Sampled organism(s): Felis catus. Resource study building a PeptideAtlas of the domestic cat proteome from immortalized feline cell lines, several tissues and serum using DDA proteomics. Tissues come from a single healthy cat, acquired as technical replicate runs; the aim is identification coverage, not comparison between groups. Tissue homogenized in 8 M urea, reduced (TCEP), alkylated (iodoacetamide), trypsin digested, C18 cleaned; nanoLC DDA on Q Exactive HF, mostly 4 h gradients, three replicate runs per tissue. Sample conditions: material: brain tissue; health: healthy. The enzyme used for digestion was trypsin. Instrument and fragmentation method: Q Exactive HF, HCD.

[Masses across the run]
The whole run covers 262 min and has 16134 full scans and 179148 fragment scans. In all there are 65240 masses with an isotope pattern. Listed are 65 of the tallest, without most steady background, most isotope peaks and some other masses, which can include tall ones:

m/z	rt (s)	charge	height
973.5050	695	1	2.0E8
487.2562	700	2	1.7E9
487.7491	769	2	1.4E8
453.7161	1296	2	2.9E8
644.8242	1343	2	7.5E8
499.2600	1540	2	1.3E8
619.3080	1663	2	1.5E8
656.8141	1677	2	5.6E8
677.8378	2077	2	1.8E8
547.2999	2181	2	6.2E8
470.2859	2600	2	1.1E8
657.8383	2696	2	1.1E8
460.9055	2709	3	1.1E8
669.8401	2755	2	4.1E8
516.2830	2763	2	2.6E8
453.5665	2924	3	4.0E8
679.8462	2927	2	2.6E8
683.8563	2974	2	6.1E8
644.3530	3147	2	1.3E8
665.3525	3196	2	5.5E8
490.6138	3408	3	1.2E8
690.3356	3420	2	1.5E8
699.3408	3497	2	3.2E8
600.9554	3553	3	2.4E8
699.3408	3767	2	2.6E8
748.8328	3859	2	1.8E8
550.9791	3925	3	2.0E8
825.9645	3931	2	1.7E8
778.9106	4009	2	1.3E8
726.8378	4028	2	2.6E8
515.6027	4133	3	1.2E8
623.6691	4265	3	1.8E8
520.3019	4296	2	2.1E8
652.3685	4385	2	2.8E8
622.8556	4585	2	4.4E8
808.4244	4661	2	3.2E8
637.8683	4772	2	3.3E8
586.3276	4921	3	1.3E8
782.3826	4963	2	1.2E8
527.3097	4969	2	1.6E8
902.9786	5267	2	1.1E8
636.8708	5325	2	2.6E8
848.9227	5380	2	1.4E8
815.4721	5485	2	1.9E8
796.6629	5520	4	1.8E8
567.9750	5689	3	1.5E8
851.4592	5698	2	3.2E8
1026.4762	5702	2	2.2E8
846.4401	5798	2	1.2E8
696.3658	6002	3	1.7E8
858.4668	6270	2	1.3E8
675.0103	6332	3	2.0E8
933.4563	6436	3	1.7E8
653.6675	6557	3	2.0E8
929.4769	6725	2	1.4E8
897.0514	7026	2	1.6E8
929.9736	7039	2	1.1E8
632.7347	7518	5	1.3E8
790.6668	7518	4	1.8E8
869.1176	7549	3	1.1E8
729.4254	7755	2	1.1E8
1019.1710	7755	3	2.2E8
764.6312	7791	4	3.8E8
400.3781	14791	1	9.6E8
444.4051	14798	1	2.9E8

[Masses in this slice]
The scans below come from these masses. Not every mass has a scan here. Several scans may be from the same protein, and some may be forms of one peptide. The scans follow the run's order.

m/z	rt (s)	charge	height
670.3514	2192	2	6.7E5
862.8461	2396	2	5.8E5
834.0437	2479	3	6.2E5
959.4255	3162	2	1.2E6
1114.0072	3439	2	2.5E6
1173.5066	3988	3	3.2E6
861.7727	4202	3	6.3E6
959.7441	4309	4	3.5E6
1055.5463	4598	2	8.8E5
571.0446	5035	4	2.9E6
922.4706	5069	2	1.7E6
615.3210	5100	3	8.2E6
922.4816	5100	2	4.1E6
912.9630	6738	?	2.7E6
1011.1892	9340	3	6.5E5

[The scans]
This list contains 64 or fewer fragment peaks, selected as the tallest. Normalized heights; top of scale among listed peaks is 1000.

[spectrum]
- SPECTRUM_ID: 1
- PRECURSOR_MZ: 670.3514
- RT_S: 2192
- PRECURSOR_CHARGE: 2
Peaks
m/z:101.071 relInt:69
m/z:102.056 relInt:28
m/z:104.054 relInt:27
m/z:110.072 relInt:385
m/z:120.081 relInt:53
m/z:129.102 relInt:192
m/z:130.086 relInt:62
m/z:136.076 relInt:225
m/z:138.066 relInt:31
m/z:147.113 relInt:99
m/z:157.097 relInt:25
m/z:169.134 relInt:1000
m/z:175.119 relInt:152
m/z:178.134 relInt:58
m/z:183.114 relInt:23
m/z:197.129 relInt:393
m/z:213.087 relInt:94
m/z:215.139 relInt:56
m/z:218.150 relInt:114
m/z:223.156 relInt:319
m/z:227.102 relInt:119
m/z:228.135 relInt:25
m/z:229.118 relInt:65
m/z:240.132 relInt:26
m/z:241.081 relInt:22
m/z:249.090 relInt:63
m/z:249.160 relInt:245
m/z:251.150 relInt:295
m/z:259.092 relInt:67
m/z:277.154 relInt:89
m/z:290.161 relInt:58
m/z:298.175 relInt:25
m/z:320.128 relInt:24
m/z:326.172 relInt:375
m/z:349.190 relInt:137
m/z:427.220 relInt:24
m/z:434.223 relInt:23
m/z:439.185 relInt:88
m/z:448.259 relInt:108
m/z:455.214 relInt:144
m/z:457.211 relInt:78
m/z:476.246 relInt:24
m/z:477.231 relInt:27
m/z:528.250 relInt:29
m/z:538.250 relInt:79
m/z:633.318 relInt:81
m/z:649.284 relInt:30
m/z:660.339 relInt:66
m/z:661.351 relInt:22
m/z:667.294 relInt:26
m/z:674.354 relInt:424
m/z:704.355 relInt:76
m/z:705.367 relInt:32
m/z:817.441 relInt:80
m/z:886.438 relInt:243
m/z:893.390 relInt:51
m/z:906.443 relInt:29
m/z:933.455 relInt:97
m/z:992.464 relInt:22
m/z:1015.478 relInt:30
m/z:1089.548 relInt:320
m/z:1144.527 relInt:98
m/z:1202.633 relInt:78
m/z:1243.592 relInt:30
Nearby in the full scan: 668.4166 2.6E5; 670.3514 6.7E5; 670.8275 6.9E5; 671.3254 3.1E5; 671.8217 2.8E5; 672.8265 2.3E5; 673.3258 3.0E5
Peak annotations: imm(H) (110.072), y10 (1089.548), a2 (223.156), b2 (251.150), y1 (175.119), y8 (933.455), y4-17 (457.211), y11 (1202.633), y6 (660.339), b3-18 (290.161)
Candidate sequences: {"HLGVC[+57.0215]ISVANNR": "45%", "HIGVC[+57.0215]ISVANNR": "45%"}
Protein: RRM domain-containing protein (HNRNPR, A0ABI8A0B9)

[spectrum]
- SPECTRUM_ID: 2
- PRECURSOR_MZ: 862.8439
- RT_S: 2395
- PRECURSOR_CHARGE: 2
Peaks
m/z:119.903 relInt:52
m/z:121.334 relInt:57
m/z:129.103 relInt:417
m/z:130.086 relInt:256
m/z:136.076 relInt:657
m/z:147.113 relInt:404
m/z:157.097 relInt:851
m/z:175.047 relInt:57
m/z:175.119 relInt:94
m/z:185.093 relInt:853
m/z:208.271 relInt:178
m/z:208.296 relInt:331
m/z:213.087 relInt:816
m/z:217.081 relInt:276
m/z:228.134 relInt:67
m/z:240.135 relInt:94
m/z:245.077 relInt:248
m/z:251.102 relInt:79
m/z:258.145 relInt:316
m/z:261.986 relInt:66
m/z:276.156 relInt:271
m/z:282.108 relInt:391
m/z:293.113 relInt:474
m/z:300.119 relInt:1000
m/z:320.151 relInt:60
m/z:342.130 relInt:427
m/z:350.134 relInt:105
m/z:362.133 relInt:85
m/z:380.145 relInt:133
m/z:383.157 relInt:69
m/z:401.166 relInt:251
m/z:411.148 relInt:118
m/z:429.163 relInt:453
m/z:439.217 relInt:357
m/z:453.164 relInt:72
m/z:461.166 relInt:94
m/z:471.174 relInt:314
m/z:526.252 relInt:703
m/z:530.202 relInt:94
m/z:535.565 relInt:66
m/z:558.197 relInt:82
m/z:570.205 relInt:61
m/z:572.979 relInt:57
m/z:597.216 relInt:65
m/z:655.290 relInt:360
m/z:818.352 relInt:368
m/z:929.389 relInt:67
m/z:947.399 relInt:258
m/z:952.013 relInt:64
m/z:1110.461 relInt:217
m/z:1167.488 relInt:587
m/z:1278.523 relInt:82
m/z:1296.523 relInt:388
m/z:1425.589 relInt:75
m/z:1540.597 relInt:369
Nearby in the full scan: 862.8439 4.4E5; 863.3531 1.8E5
Peak annotations: b3 (300.119), b2 (185.093), a2 (157.097), internal PD (213.087), y4 (526.252), imm(Y) (136.076), y9 (1167.488), internal YE (293.113), b4 (429.163), internal PDE (342.130), y1-18 (129.103), y1 (147.113), b3-18 (282.108), y10 (1296.523), y12 (1540.597), y6 (818.352), y5 (655.290), y3 (439.217), y2-18 (258.145), internal PDEE (471.174), internal ES (217.081), y2 (276.156), y7 (947.399), y1-17 (130.086), a4 (401.166), internal DE (245.077), y8 (1110.461), internal YES (380.145), b4-18 (411.148), internal EGY (350.134), internal YES-18 (362.133), b5 (558.197), y10-18 (1278.523), internal SY (251.102), y11 (1425.589), y7-18 (929.389), b6-18 (597.216)
Candidate sequences: {"SPDEEGYEYESYEK": "99%"}
Protein: Microtubule associated protein 1B (MAP1B, A0ABI7Y8G7)

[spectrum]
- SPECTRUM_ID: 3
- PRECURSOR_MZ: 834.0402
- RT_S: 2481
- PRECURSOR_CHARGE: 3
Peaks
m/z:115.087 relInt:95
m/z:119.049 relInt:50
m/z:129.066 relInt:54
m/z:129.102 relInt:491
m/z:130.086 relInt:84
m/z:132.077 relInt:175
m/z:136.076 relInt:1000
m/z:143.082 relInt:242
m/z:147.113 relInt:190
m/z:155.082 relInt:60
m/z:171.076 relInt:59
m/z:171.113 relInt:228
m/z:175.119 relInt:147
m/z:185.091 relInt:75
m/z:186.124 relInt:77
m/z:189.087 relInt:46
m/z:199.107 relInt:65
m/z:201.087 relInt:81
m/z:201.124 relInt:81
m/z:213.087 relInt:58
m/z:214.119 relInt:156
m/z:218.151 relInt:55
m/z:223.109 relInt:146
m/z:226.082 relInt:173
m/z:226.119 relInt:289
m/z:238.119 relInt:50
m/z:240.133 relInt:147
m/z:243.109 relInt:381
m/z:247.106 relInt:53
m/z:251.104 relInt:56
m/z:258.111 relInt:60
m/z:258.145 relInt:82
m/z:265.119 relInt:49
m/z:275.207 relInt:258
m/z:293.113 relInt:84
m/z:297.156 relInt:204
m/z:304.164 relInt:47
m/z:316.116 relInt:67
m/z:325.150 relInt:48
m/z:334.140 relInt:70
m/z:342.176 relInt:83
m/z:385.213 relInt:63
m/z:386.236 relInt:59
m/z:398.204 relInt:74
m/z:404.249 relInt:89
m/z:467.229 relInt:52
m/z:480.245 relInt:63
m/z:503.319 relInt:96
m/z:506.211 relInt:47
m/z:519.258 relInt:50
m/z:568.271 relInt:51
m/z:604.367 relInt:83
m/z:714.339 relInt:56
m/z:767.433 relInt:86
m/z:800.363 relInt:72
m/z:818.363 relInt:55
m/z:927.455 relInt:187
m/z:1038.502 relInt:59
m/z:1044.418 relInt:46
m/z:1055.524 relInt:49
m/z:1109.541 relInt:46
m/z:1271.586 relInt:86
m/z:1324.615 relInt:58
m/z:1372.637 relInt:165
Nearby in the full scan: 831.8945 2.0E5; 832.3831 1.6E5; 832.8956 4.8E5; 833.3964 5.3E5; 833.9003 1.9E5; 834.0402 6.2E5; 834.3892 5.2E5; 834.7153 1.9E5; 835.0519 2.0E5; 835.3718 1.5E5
Peak annotations: imm(Y) (136.076), y1-18 (129.102), internal PQ (226.119), y2 (275.207), a2 (171.113), internal PQA (297.156), y1 (147.113), y7 (927.455), y11 (1372.637), internal EK-18 (240.133), internal YS-28 (223.109), y4 (503.319), y3 (404.249), y6 (767.433), y10 (1271.586), y1-17 (130.086), internal YE (293.113), y5 (604.367), internal EK (258.145), internal TV (201.124), b4 (398.204), y20^3 (800.363), b2 (199.107), internal ST-18 (171.076), y3-18 (386.236), y8-17 (1038.502), internal YS (251.104), b8-18 (818.363), internal TY-18 (247.106), b5-18 (467.229), b6-18 (568.271), y8-18^2 (519.258), internal TY (265.119), y8 (1055.524), internal ST (189.087)
Candidate sequences: {"TPQASTYSYETSEQC[+57.0215]YTVEKK": "99%"}
Protein: Microtubule associated protein 1B (MAP1B, A0ABI7Y8G7)

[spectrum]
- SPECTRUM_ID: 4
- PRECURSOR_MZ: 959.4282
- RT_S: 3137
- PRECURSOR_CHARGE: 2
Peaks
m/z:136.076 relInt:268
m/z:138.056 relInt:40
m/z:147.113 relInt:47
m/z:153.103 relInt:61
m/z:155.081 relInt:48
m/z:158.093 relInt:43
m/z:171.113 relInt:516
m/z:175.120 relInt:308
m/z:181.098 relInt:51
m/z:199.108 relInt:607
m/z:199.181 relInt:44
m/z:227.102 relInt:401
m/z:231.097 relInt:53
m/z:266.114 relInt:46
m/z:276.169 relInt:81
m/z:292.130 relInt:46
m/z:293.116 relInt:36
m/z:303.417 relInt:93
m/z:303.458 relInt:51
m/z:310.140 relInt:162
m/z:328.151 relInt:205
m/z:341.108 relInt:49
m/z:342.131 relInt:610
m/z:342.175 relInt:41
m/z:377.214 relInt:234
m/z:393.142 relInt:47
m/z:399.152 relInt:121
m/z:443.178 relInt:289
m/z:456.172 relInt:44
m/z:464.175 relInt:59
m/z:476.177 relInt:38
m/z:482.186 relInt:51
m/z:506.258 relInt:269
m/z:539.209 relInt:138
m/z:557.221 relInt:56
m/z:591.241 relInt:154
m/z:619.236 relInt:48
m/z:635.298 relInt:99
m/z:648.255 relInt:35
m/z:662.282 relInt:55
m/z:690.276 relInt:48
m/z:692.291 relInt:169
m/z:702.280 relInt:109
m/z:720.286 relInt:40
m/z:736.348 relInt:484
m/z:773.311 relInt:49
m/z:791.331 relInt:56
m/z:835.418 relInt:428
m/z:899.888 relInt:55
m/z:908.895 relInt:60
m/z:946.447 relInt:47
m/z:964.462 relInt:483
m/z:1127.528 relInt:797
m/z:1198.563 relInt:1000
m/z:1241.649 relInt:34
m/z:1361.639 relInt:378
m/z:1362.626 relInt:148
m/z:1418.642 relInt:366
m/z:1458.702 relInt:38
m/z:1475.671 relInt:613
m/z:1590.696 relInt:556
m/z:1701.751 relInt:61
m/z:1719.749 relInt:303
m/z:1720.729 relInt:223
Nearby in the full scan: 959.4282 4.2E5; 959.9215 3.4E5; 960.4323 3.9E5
Peak annotations: y10 (1198.563), y9 (1127.528), y13 (1475.671), internal PED (342.131), b2 (199.108), y14 (1590.696), a2 (171.113), y6 (736.348), y8 (964.462), y7 (835.418), internal PE (227.102), y12 (1418.642), y1 (175.120), y15 (1719.749), b4 (443.178), y4 (506.258), imm(Y) (136.076), y3 (377.214), b3 (328.151), a7 (692.291), b3-18 (310.140), b6-18 (539.209), internal PEDG (399.152), b7-18 (702.280), y5 (635.298), y2 (276.169), y16^2 (908.895), b6 (557.221), y16-18^2 (899.888), internal TE (231.097), b2-18 (181.098), b5-18 (482.186), b8-18 (773.311), internal PEDGGY (619.236), internal DGGY (393.142), y8-18 (946.447), internal GYA (292.130), internal PEDGG (456.172), y1-17 (158.093), b7 (720.286), internal YE (293.116)
Candidate sequences: {"TPEDGGYAYEVTEETTR": "99%"}
Protein: Microtubule associated protein 1B (MAP1B, A0ABI7Y8G7)

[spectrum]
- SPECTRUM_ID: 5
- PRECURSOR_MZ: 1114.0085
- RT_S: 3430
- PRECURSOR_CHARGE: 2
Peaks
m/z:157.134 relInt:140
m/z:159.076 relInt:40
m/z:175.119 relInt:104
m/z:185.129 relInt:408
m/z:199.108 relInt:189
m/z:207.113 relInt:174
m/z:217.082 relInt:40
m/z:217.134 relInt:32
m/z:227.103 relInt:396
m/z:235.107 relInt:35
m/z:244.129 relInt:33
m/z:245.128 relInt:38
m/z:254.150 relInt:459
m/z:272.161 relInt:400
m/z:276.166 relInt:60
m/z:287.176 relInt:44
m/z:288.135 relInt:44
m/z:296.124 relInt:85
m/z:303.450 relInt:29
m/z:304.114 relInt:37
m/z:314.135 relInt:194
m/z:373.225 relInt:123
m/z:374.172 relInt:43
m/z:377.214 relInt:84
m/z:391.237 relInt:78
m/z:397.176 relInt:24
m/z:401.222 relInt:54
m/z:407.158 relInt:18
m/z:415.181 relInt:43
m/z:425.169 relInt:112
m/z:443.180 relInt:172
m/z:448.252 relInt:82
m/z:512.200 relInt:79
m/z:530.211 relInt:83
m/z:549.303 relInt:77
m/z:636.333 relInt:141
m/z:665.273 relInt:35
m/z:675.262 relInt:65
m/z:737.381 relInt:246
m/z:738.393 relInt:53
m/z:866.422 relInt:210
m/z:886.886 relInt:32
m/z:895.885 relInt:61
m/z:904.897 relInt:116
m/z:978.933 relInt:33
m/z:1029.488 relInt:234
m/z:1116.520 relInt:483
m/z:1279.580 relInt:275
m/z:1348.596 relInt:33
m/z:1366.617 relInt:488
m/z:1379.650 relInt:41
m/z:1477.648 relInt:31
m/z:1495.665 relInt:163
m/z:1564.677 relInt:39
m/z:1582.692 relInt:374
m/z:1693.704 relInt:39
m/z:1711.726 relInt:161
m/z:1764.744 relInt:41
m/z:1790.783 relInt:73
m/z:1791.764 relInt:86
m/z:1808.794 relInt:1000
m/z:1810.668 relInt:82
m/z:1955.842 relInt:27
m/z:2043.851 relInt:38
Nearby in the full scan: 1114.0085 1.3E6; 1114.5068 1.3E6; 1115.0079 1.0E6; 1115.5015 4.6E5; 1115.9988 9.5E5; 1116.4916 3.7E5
Peak annotations: y16 (1808.794), y12 (1366.617), y10 (1116.520), b3-18 (254.150), b2 (185.129), b3 (272.161), internal PE (227.103), y14 (1582.692), y11 (1279.580), y7 (737.381), y9 (1029.488), y8 (866.422), internal PES (314.135), internal PE-28 (199.108), internal SF-28 (207.113), internal PESE (443.180), y13 (1495.665), y15 (1711.726), y6 (636.333), a2 (157.134), y16^2 (904.897), y1 (175.119), y16-17 (1791.764), internal PES-18 (296.124), y3 (377.214), internal PESES (530.211), y4 (448.252), y5 (549.303), y16-18 (1790.783), y16-18^2 (895.885), y2 (276.166), b4-18 (401.222), internal FPE (374.172), internal AS (159.076), internal ES (217.082), y14-18 (1564.677), internal FP (245.128), internal SES (304.114), internal SF (235.107), y12-18 (1348.596), internal FP-28 (217.134), y13-18 (1477.648), y17 (1955.842)
Candidate sequences: {"IASFPESESYSYETSTATTR": "99%"}
Protein: Microtubule associated protein 1B (MAP1B, A0ABI7Y8G7)

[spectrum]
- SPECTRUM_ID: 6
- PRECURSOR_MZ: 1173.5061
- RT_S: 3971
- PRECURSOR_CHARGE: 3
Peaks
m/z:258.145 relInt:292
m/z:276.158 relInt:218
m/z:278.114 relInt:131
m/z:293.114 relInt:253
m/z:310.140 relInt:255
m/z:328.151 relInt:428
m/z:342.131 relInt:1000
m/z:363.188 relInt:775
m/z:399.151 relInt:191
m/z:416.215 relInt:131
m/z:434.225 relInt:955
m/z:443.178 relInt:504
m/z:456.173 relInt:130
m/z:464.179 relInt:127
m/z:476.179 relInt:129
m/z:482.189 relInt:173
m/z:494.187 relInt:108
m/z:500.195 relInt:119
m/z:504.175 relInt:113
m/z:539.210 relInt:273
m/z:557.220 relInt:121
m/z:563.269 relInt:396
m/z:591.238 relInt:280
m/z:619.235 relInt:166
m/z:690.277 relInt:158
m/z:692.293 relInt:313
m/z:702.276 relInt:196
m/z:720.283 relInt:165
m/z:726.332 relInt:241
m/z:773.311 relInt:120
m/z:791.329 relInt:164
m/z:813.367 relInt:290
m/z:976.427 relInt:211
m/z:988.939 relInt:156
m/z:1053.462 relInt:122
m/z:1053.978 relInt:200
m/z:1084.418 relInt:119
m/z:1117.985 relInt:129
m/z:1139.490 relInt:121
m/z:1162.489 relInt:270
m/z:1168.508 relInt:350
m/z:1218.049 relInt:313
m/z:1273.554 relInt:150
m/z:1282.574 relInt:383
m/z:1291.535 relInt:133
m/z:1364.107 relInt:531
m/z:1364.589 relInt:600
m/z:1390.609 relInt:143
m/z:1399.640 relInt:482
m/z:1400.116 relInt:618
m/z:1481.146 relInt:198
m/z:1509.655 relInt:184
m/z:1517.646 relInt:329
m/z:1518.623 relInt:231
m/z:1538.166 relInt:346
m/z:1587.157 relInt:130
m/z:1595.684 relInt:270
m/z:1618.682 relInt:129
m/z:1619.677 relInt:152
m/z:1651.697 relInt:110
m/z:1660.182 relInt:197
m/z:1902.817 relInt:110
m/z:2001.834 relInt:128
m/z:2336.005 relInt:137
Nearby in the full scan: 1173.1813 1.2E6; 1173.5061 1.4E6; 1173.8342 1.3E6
Peak annotations: internal PED (342.131), y4 (434.225), y3 (363.188), y23^2 (1364.107), b4 (443.178), b3 (328.151), y5 (563.269), y22^2 (1282.574), y20^2 (1168.508), y27^2 (1538.166), y13 (1517.646), y21^2 (1218.049), a7 (692.293), y2-18 (258.145), y7 (813.367), b6-18 (539.210), y10 (1162.489), y28^2 (1595.684), b3-18 (310.140), internal YE (293.114), y6 (726.332), y2 (276.158), y8 (976.427), y25^2 (1481.146), b7-18 (702.276), internal PEDG (399.151), y26^2 (1509.655), b5-18 (482.189), internal PEDGGY (619.235), b7 (720.283), b8 (791.329), y17^2 (988.939), y14+i (1619.677), y22-18^2 (1273.554), y24-18^2 (1390.609), y20 (2336.005), y11 (1291.535), internal GGY (278.114), y4-18 (416.215), y28-17^2 (1587.157), internal PEDGG (456.173), y19^2 (1117.985), y14 (1618.682), y18^2 (1053.462), b6 (557.220), y30^3 (1139.490), b8-18 (773.311), b5 (500.195), y29-17^2 (1651.697)
Candidate sequences: {"TPEDGGYAYEVTEETTRTPEEGEYSYEASEK with an M+1 precursor": "99%"}
Protein: Microtubule associated protein 1B (MAP1B, A0ABI7Y8G7)

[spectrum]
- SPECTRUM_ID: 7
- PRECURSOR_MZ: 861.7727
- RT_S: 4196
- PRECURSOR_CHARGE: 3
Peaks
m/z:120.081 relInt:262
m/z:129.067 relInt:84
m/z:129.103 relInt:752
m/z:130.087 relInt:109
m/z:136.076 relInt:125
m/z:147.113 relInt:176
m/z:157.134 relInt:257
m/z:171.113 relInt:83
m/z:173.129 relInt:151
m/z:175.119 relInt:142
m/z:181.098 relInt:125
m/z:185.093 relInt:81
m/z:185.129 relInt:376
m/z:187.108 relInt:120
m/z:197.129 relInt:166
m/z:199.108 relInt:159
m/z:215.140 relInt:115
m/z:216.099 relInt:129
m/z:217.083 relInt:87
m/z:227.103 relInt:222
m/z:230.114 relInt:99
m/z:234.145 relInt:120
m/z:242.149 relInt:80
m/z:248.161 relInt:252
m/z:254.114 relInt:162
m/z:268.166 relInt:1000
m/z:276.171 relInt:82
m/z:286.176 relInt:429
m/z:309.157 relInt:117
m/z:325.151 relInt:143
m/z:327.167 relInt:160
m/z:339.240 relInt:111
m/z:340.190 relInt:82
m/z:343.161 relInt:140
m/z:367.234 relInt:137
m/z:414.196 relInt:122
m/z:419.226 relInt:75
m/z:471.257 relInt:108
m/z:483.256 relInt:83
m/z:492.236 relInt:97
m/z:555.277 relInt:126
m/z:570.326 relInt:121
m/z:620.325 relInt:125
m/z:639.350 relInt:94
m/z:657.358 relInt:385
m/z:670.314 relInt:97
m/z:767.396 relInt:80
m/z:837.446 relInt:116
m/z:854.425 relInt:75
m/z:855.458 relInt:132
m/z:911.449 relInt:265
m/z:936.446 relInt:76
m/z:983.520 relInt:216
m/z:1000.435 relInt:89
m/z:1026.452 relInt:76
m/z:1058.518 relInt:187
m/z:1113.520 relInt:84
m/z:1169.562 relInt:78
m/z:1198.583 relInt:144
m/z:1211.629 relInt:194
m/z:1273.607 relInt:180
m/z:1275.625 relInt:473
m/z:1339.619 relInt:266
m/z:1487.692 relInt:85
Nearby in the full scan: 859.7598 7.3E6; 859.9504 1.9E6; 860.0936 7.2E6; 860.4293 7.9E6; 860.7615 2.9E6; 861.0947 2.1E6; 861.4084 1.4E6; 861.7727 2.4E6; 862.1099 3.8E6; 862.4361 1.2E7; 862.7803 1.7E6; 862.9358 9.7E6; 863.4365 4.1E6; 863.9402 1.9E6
Peak annotations: y1-18 (129.103), b7 (657.358), y8 (911.449), imm(F) (120.081), y2 (248.161), b10 (983.520), b12 (1211.629), y9 (1058.518), y11 (1273.607), y1 (147.113), internal PTQ (327.167), internal LGGD (343.161), b9 (855.458), internal PTQID (555.277), y5 (620.325), internal SPTQ (414.196), b6 (570.326), internal PTQ-18 (309.157), b9-18 (837.446), y1-17 (130.087), b5 (471.257), y4 (492.236), b7-18 (639.350), y13 (1487.692), b10-18^2 (483.256), y6 (767.396), b9-18^2 (419.226), y7 (854.425)
Candidate sequences: {"KLGGDVSPTQIDVSQFGSFKEDTK": "99%"}
Protein: Microtubule associated protein 1B (MAP1B, A0ABI7Y8G7)

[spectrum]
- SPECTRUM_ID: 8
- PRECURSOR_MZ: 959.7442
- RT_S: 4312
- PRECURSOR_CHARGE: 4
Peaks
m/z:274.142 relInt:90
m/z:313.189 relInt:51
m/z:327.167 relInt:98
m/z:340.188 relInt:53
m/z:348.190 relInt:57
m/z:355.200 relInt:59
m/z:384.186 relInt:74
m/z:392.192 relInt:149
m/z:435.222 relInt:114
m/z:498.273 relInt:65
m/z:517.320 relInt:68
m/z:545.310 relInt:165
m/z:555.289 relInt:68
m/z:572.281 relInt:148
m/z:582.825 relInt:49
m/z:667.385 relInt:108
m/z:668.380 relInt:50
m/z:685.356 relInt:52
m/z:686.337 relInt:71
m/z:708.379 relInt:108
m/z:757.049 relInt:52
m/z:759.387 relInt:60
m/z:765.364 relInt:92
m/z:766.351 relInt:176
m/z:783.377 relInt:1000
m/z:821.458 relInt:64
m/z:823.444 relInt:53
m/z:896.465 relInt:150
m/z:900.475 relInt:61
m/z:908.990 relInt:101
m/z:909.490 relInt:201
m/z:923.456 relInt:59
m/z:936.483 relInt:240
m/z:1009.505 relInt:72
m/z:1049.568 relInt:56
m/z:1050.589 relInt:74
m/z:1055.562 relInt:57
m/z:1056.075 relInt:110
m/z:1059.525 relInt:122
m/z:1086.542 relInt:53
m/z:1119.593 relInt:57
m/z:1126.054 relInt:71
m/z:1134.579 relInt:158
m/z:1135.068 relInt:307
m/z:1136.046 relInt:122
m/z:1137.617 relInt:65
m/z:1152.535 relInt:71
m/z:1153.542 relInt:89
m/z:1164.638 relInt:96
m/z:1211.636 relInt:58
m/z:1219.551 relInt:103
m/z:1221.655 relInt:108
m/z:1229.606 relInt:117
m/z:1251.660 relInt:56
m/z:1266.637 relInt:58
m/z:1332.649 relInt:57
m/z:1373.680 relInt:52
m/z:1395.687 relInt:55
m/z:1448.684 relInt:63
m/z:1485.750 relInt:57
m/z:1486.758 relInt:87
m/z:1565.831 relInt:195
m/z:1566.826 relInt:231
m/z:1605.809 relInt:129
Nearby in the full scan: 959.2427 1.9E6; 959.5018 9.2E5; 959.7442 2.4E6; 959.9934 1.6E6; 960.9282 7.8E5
Peak annotations: y7 (783.377), b17+i (1566.826), b20^2+i (909.490), b17 (1565.831), y7-17 (766.351), internal PPGPPV (545.310), y20^2 (1134.579), y8 (896.465), y7^2 (392.192), y5 (572.281), y9 (1059.525), b36^3 (1229.606), y4 (435.222), y10 (1219.551), b20^2 (908.990), b4-18 (327.167), y7-18 (765.364), b3 (274.142), b5-18 (384.186), y20-17^2 (1126.054), b20-17^2 (900.475), internal PSAV (355.200), b13 (1211.636), y3 (348.190), b23^2 (1055.562), y11 (1332.649), b18-17^2 (823.444), internal PPVYLD (685.356), internal KPS (313.189)
Candidate sequences: {"TATAGPGNTKPSKPSAVPPGPPVYLDLC[+57.0215]YIPNHSNSK with an M+3 precursor": "85%"}
Protein: Microtubule associated protein 1B (MAP1B, A0ABI7Y8G7)

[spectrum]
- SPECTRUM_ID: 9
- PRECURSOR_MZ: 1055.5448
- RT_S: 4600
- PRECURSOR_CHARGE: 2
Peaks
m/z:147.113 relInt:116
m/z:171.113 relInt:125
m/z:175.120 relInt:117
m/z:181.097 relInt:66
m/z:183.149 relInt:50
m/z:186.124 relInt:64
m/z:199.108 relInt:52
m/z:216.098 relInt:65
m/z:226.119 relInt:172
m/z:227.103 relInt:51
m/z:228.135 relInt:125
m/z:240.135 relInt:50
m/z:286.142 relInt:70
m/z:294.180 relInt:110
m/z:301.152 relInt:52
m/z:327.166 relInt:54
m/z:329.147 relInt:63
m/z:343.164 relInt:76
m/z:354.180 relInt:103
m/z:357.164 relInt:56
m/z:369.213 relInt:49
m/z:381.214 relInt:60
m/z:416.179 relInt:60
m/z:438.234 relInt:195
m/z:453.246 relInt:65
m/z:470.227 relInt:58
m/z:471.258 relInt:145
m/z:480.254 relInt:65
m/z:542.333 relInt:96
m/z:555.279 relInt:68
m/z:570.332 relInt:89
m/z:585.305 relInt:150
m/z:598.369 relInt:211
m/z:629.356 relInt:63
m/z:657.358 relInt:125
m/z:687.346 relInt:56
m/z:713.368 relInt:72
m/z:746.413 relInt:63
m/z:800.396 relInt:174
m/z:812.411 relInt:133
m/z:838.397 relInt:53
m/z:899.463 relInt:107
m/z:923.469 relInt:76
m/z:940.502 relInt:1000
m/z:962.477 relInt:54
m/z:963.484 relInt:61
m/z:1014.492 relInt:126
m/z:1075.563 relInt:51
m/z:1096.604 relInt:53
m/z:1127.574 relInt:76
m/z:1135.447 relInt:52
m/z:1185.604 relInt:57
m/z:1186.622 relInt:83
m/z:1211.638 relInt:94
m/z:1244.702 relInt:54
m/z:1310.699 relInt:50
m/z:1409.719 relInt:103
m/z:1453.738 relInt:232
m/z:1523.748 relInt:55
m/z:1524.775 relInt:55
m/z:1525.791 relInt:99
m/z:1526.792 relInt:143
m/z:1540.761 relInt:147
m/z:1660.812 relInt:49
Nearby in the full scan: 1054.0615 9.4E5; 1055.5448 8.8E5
Relative to scan 7, the neutral mass is about 473.22 Da lighter. Shared peaks include scan 7's b5, b6, b7, b12 and y1. Shifted by that mass: scan 7's y6 to 294.180 (y2 here), y7 to 381.214 (y3 here), y8 to 438.234 (y4 here), y9 to 585.305 (y5 here), y11 to 800.396 (y7 here).
Peak annotations: y13 (1453.738), y4 (438.234), y7 (800.396), y5 (585.305), y14 (1540.761), b5 (471.258), b15+i (1526.792), y9 (1014.492), internal LGG (228.135), b7 (657.358), y1 (147.113), y2 (294.180), y8 (899.463), b15 (1525.791), a6 (542.333), b12 (1211.638), b6 (570.332), y10 (1127.574), internal LGGD (343.164), y6 (713.368), internal SPT (286.142), internal PTQID (555.279), b5-18 (453.246), internal GGDV (329.147), y3 (381.214), y14-17 (1523.748), internal PTQ (327.166), b11 (1096.604), b13 (1310.699)
Candidate sequences: {"KLGGDVSPTQIDVSQFGSFK": "99%"}
Protein: Microtubule associated protein 1B (MAP1B, A0ABI7Y8G7)

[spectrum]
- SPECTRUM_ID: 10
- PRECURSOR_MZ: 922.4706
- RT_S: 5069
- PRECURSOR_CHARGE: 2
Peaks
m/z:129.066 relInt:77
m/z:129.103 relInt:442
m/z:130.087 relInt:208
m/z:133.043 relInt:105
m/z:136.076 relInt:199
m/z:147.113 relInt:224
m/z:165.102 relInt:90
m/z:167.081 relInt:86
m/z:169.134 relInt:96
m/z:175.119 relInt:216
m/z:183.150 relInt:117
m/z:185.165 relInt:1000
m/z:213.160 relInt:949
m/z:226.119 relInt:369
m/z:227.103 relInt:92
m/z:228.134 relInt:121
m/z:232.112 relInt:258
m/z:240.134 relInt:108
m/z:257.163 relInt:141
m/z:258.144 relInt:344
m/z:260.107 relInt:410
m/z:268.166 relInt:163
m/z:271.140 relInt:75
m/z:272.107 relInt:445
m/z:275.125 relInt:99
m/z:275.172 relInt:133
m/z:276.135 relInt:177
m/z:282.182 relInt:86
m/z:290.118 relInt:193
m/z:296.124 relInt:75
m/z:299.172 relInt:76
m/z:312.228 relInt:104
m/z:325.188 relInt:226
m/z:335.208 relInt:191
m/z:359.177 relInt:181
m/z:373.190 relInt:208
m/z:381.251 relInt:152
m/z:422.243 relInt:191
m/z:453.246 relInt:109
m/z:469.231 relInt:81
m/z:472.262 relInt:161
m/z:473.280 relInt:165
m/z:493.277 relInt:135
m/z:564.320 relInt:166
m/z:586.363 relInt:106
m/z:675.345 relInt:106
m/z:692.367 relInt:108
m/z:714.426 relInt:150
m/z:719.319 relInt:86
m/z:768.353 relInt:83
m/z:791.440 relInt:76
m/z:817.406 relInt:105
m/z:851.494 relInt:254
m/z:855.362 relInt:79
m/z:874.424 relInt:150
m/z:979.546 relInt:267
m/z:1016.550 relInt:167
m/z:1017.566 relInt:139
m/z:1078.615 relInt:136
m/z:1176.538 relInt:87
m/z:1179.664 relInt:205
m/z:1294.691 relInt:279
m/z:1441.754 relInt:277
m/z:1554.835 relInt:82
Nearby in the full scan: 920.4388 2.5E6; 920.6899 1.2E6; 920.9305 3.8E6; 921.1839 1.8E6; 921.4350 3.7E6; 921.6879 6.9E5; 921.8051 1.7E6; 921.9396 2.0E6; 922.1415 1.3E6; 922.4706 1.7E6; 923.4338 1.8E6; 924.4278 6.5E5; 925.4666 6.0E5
Peak annotations: b3-18 (272.107), y11 (1294.691), y12 (1441.754), y8 (979.546), y7 (851.494), y1 (175.119), y10 (1179.664), b3 (290.118), y4 (473.280), y6 (714.426), y9 (1078.615), y5 (586.363), y13 (1554.835), internal ALN (299.172)
Candidate sequences: {"ASMLFDTVQHQLALNR": "99%"}
Protein: Microtubule associated protein 1B (MAP1B, A0ABI7Y8G7)

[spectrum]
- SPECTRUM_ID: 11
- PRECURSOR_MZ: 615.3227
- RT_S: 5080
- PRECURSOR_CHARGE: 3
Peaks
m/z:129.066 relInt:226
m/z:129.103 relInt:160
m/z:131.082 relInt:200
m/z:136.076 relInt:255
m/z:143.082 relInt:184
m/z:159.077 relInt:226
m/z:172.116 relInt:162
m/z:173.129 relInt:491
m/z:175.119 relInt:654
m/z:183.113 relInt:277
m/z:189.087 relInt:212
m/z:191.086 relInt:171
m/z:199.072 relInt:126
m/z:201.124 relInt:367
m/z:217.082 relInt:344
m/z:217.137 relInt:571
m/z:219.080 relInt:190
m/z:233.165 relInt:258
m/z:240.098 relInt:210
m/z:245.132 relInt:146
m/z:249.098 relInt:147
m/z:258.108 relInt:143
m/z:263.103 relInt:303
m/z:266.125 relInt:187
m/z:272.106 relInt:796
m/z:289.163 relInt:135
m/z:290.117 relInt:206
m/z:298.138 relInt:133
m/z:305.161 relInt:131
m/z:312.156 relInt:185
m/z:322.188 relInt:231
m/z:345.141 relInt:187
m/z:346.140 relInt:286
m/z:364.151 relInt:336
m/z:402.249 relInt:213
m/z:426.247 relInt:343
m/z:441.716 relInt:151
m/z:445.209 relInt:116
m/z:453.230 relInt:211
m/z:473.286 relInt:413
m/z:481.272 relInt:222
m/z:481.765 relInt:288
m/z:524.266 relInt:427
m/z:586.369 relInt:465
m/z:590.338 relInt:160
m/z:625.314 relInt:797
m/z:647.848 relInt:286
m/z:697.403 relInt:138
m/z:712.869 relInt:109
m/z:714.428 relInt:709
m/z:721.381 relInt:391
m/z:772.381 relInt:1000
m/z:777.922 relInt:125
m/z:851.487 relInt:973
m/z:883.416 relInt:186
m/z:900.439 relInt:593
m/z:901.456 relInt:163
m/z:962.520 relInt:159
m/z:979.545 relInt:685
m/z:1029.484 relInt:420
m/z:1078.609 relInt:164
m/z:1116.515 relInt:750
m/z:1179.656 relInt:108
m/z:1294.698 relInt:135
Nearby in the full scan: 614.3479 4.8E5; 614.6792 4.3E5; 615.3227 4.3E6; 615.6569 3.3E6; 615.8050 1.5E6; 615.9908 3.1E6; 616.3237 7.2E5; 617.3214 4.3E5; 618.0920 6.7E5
Same neutral mass as scan 10, at another charge and at about the same time. The peaks in common include scan 10's y4, y5, y6, y7, y8, y9, y10 and y11.
Peak annotations: y7 (851.487), b3-18 (272.106), y6 (714.428), y8 (979.545), y1 (175.119), internal ML-28 (217.137), internal TV-28 (173.129), y5 (586.369), y4 (473.286), y12^2 (721.381), internal TV (201.124), internal DT (217.082), y7^2 (426.247), internal FDT (364.151), internal FD (263.103), y8-17^2 (481.765), y11^2 (647.848), internal FDT-18 (346.140), internal TV-18 (183.113), b2 (159.077), y3 (402.249), internal DT-28 (189.087), b3 (290.117), a2 (131.082), internal SM (219.080), internal QH (266.125), internal SM-28 (191.086), y9 (1078.609), y10^2 (590.338), y8-17 (962.520), internal ML (245.132), y6-17 (697.403), y2 (289.163), y11 (1294.698), internal DT-18 (199.072), y13^2 (777.922), y12-17^2 (712.869), y10 (1179.656)
Candidate sequences: {"ASMLFDTVQHQLALNR": "99%"}
Protein: Microtubule associated protein 1B (MAP1B, A0ABI7Y8G7)

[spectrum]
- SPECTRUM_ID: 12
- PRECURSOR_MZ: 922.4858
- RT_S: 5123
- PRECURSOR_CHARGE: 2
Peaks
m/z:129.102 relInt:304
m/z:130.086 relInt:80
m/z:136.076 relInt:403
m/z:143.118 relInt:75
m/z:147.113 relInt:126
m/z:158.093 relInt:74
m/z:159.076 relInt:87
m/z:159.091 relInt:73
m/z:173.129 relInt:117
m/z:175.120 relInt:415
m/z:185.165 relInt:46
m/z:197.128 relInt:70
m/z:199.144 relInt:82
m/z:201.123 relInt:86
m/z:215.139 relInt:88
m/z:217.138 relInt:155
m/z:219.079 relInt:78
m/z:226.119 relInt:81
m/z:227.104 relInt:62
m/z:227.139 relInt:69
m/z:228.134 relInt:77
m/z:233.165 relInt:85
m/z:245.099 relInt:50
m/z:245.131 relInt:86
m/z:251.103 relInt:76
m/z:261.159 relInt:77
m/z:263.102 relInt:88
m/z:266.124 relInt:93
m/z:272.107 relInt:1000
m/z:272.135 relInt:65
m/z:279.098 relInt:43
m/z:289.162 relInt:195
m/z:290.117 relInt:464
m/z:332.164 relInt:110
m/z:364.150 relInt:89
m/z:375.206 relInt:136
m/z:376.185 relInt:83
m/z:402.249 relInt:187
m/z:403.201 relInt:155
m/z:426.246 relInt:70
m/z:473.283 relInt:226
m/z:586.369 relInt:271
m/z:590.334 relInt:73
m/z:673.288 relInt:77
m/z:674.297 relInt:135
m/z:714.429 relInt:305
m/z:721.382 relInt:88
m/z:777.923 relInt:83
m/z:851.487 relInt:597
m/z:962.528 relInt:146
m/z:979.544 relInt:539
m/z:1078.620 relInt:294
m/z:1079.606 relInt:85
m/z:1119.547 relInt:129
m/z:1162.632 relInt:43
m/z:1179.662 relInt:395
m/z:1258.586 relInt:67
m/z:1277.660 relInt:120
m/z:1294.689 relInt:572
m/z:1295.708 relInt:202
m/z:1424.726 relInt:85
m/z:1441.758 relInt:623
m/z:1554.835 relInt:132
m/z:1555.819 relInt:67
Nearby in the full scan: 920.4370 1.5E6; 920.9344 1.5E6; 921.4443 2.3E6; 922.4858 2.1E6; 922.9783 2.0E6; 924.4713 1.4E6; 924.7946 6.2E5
The same neutral mass as scan 11, in a different charge state. Recurring here: that scan's y7, y8, y9, y10, y10^2, y11, y12^2 and y13^2.
Peak annotations: b3-18 (272.107), y12 (1441.758), y7 (851.487), y11 (1294.689), y8 (979.544), b3 (290.117), y1 (175.120), y10 (1179.662), y6 (714.429), y9 (1078.620), y5 (586.369), y4 (473.283), y2 (289.162), y3 (402.249), b4 (403.201), internal ML-28 (217.138), y8-17 (962.528), a4 (375.206), y13 (1554.835), y11-17 (1277.660), internal TV-28 (173.129), internal SML (332.164), internal QH (266.124), internal FDT (364.150), internal FD (263.102), y12^2 (721.382), b2 (159.076), internal ML (245.131), internal TV (201.123), internal LF-28 (233.165), y13^2 (777.923), internal LFD (376.185), internal SM (219.079), internal VQ (228.134), internal LF (261.159), y1-17 (158.093), y10^2 (590.334), b11 (1258.586), y2-17 (272.135), y10-17 (1162.632)
Candidate sequences: {"ASMLFDTVQHQLALNR": "99%"}
Protein: Microtubule associated protein 1B (MAP1B, A0ABI7Y8G7)

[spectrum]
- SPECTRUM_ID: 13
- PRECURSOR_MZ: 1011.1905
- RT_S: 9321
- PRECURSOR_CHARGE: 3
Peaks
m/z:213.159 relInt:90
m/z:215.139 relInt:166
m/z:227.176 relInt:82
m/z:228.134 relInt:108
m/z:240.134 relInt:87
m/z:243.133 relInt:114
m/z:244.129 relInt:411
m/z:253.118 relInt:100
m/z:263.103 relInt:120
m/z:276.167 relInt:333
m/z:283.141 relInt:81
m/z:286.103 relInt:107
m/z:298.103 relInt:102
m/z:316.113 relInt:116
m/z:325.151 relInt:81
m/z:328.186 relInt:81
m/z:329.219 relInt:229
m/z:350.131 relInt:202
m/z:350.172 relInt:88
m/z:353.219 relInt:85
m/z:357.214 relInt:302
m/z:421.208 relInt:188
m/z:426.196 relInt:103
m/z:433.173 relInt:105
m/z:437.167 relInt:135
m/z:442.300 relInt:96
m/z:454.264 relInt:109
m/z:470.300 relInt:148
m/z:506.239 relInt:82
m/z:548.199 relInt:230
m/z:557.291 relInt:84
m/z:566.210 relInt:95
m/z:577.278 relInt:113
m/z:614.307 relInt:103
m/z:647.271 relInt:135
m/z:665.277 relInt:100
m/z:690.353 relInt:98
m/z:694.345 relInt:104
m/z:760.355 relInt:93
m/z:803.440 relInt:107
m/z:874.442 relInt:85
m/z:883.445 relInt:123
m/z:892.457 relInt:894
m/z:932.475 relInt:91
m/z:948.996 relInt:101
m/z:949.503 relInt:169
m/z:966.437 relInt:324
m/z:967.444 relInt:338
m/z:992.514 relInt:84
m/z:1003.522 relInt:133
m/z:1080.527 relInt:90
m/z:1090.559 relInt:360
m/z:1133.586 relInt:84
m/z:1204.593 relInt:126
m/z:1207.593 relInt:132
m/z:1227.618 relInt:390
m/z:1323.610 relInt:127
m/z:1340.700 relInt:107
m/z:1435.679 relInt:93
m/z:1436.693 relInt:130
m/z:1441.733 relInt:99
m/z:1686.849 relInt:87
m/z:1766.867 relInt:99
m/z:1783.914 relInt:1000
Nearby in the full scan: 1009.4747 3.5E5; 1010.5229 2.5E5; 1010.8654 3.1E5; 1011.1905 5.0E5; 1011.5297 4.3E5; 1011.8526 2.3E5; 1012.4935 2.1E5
Peak annotations: y2-18 (244.129), y10 (1227.618), b9 (1090.559), y21-18^2 (1207.593), y12 (1441.733)
Candidate sequences: {"ENILEEFSKVTEGLVDVILYHQPDDK with an M+1 precursor": "25%", "EN[+0.9840]ILEEFSKVTEGLVDVILYHQPDDK": "5%"}
Protein: RRM domain-containing protein (HNRNPR, A0ABI8A0B9), if the peptide is right

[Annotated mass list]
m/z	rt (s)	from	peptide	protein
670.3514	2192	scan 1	HLGVC[+57.0215]ISVANNR (I or L uncertain)	HNRNPR
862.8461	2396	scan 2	SPDEEGYEYESYEK	MAP1B
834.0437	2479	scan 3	TPQASTYSYETSEQC[+57.0215]YTVEKK	MAP1B
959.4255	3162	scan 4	TPEDGGYAYEVTEETTR	MAP1B
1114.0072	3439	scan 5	IASFPESESYSYETSTATTR	MAP1B
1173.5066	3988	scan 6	TPEDGGYAYEVTEETTRTPEEGEYSYEASEK with an M+1 precursor	MAP1B
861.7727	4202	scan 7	KLGGDVSPTQIDVSQFGSFKEDTK	MAP1B
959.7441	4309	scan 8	TATAGPGNTKPSKPSAVPPGPPVYLDLC[+57.0215]YIPNHSNSK with an M+3 precursor	MAP1B
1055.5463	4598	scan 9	KLGGDVSPTQIDVSQFGSFK	MAP1B
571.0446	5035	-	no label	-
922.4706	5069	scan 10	ASMLFDTVQHQLALNR	MAP1B
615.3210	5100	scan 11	ASMLFDTVQHQLALNR	MAP1B
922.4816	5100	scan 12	ASMLFDTVQHQLALNR	MAP1B
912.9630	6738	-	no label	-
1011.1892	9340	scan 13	ENILEEFSKVTEGLVDVILYHQPDDK with an M+1 precursor (only a guess)	HNRNPR, if the peptide is right

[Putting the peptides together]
- Scans 2, 3, 4, 5, 6, 7, 8, 9, 10, 11 and 12: 9 peptides of Microtubule associated protein 1B (MAP1B, A0ABI7Y8G7). These scans cover residues 1498-1521, 1836-1851, 1883-1896, 1934-1964, 2017-2036, 2054-2074 and 2337-2373 of its 2471 residues.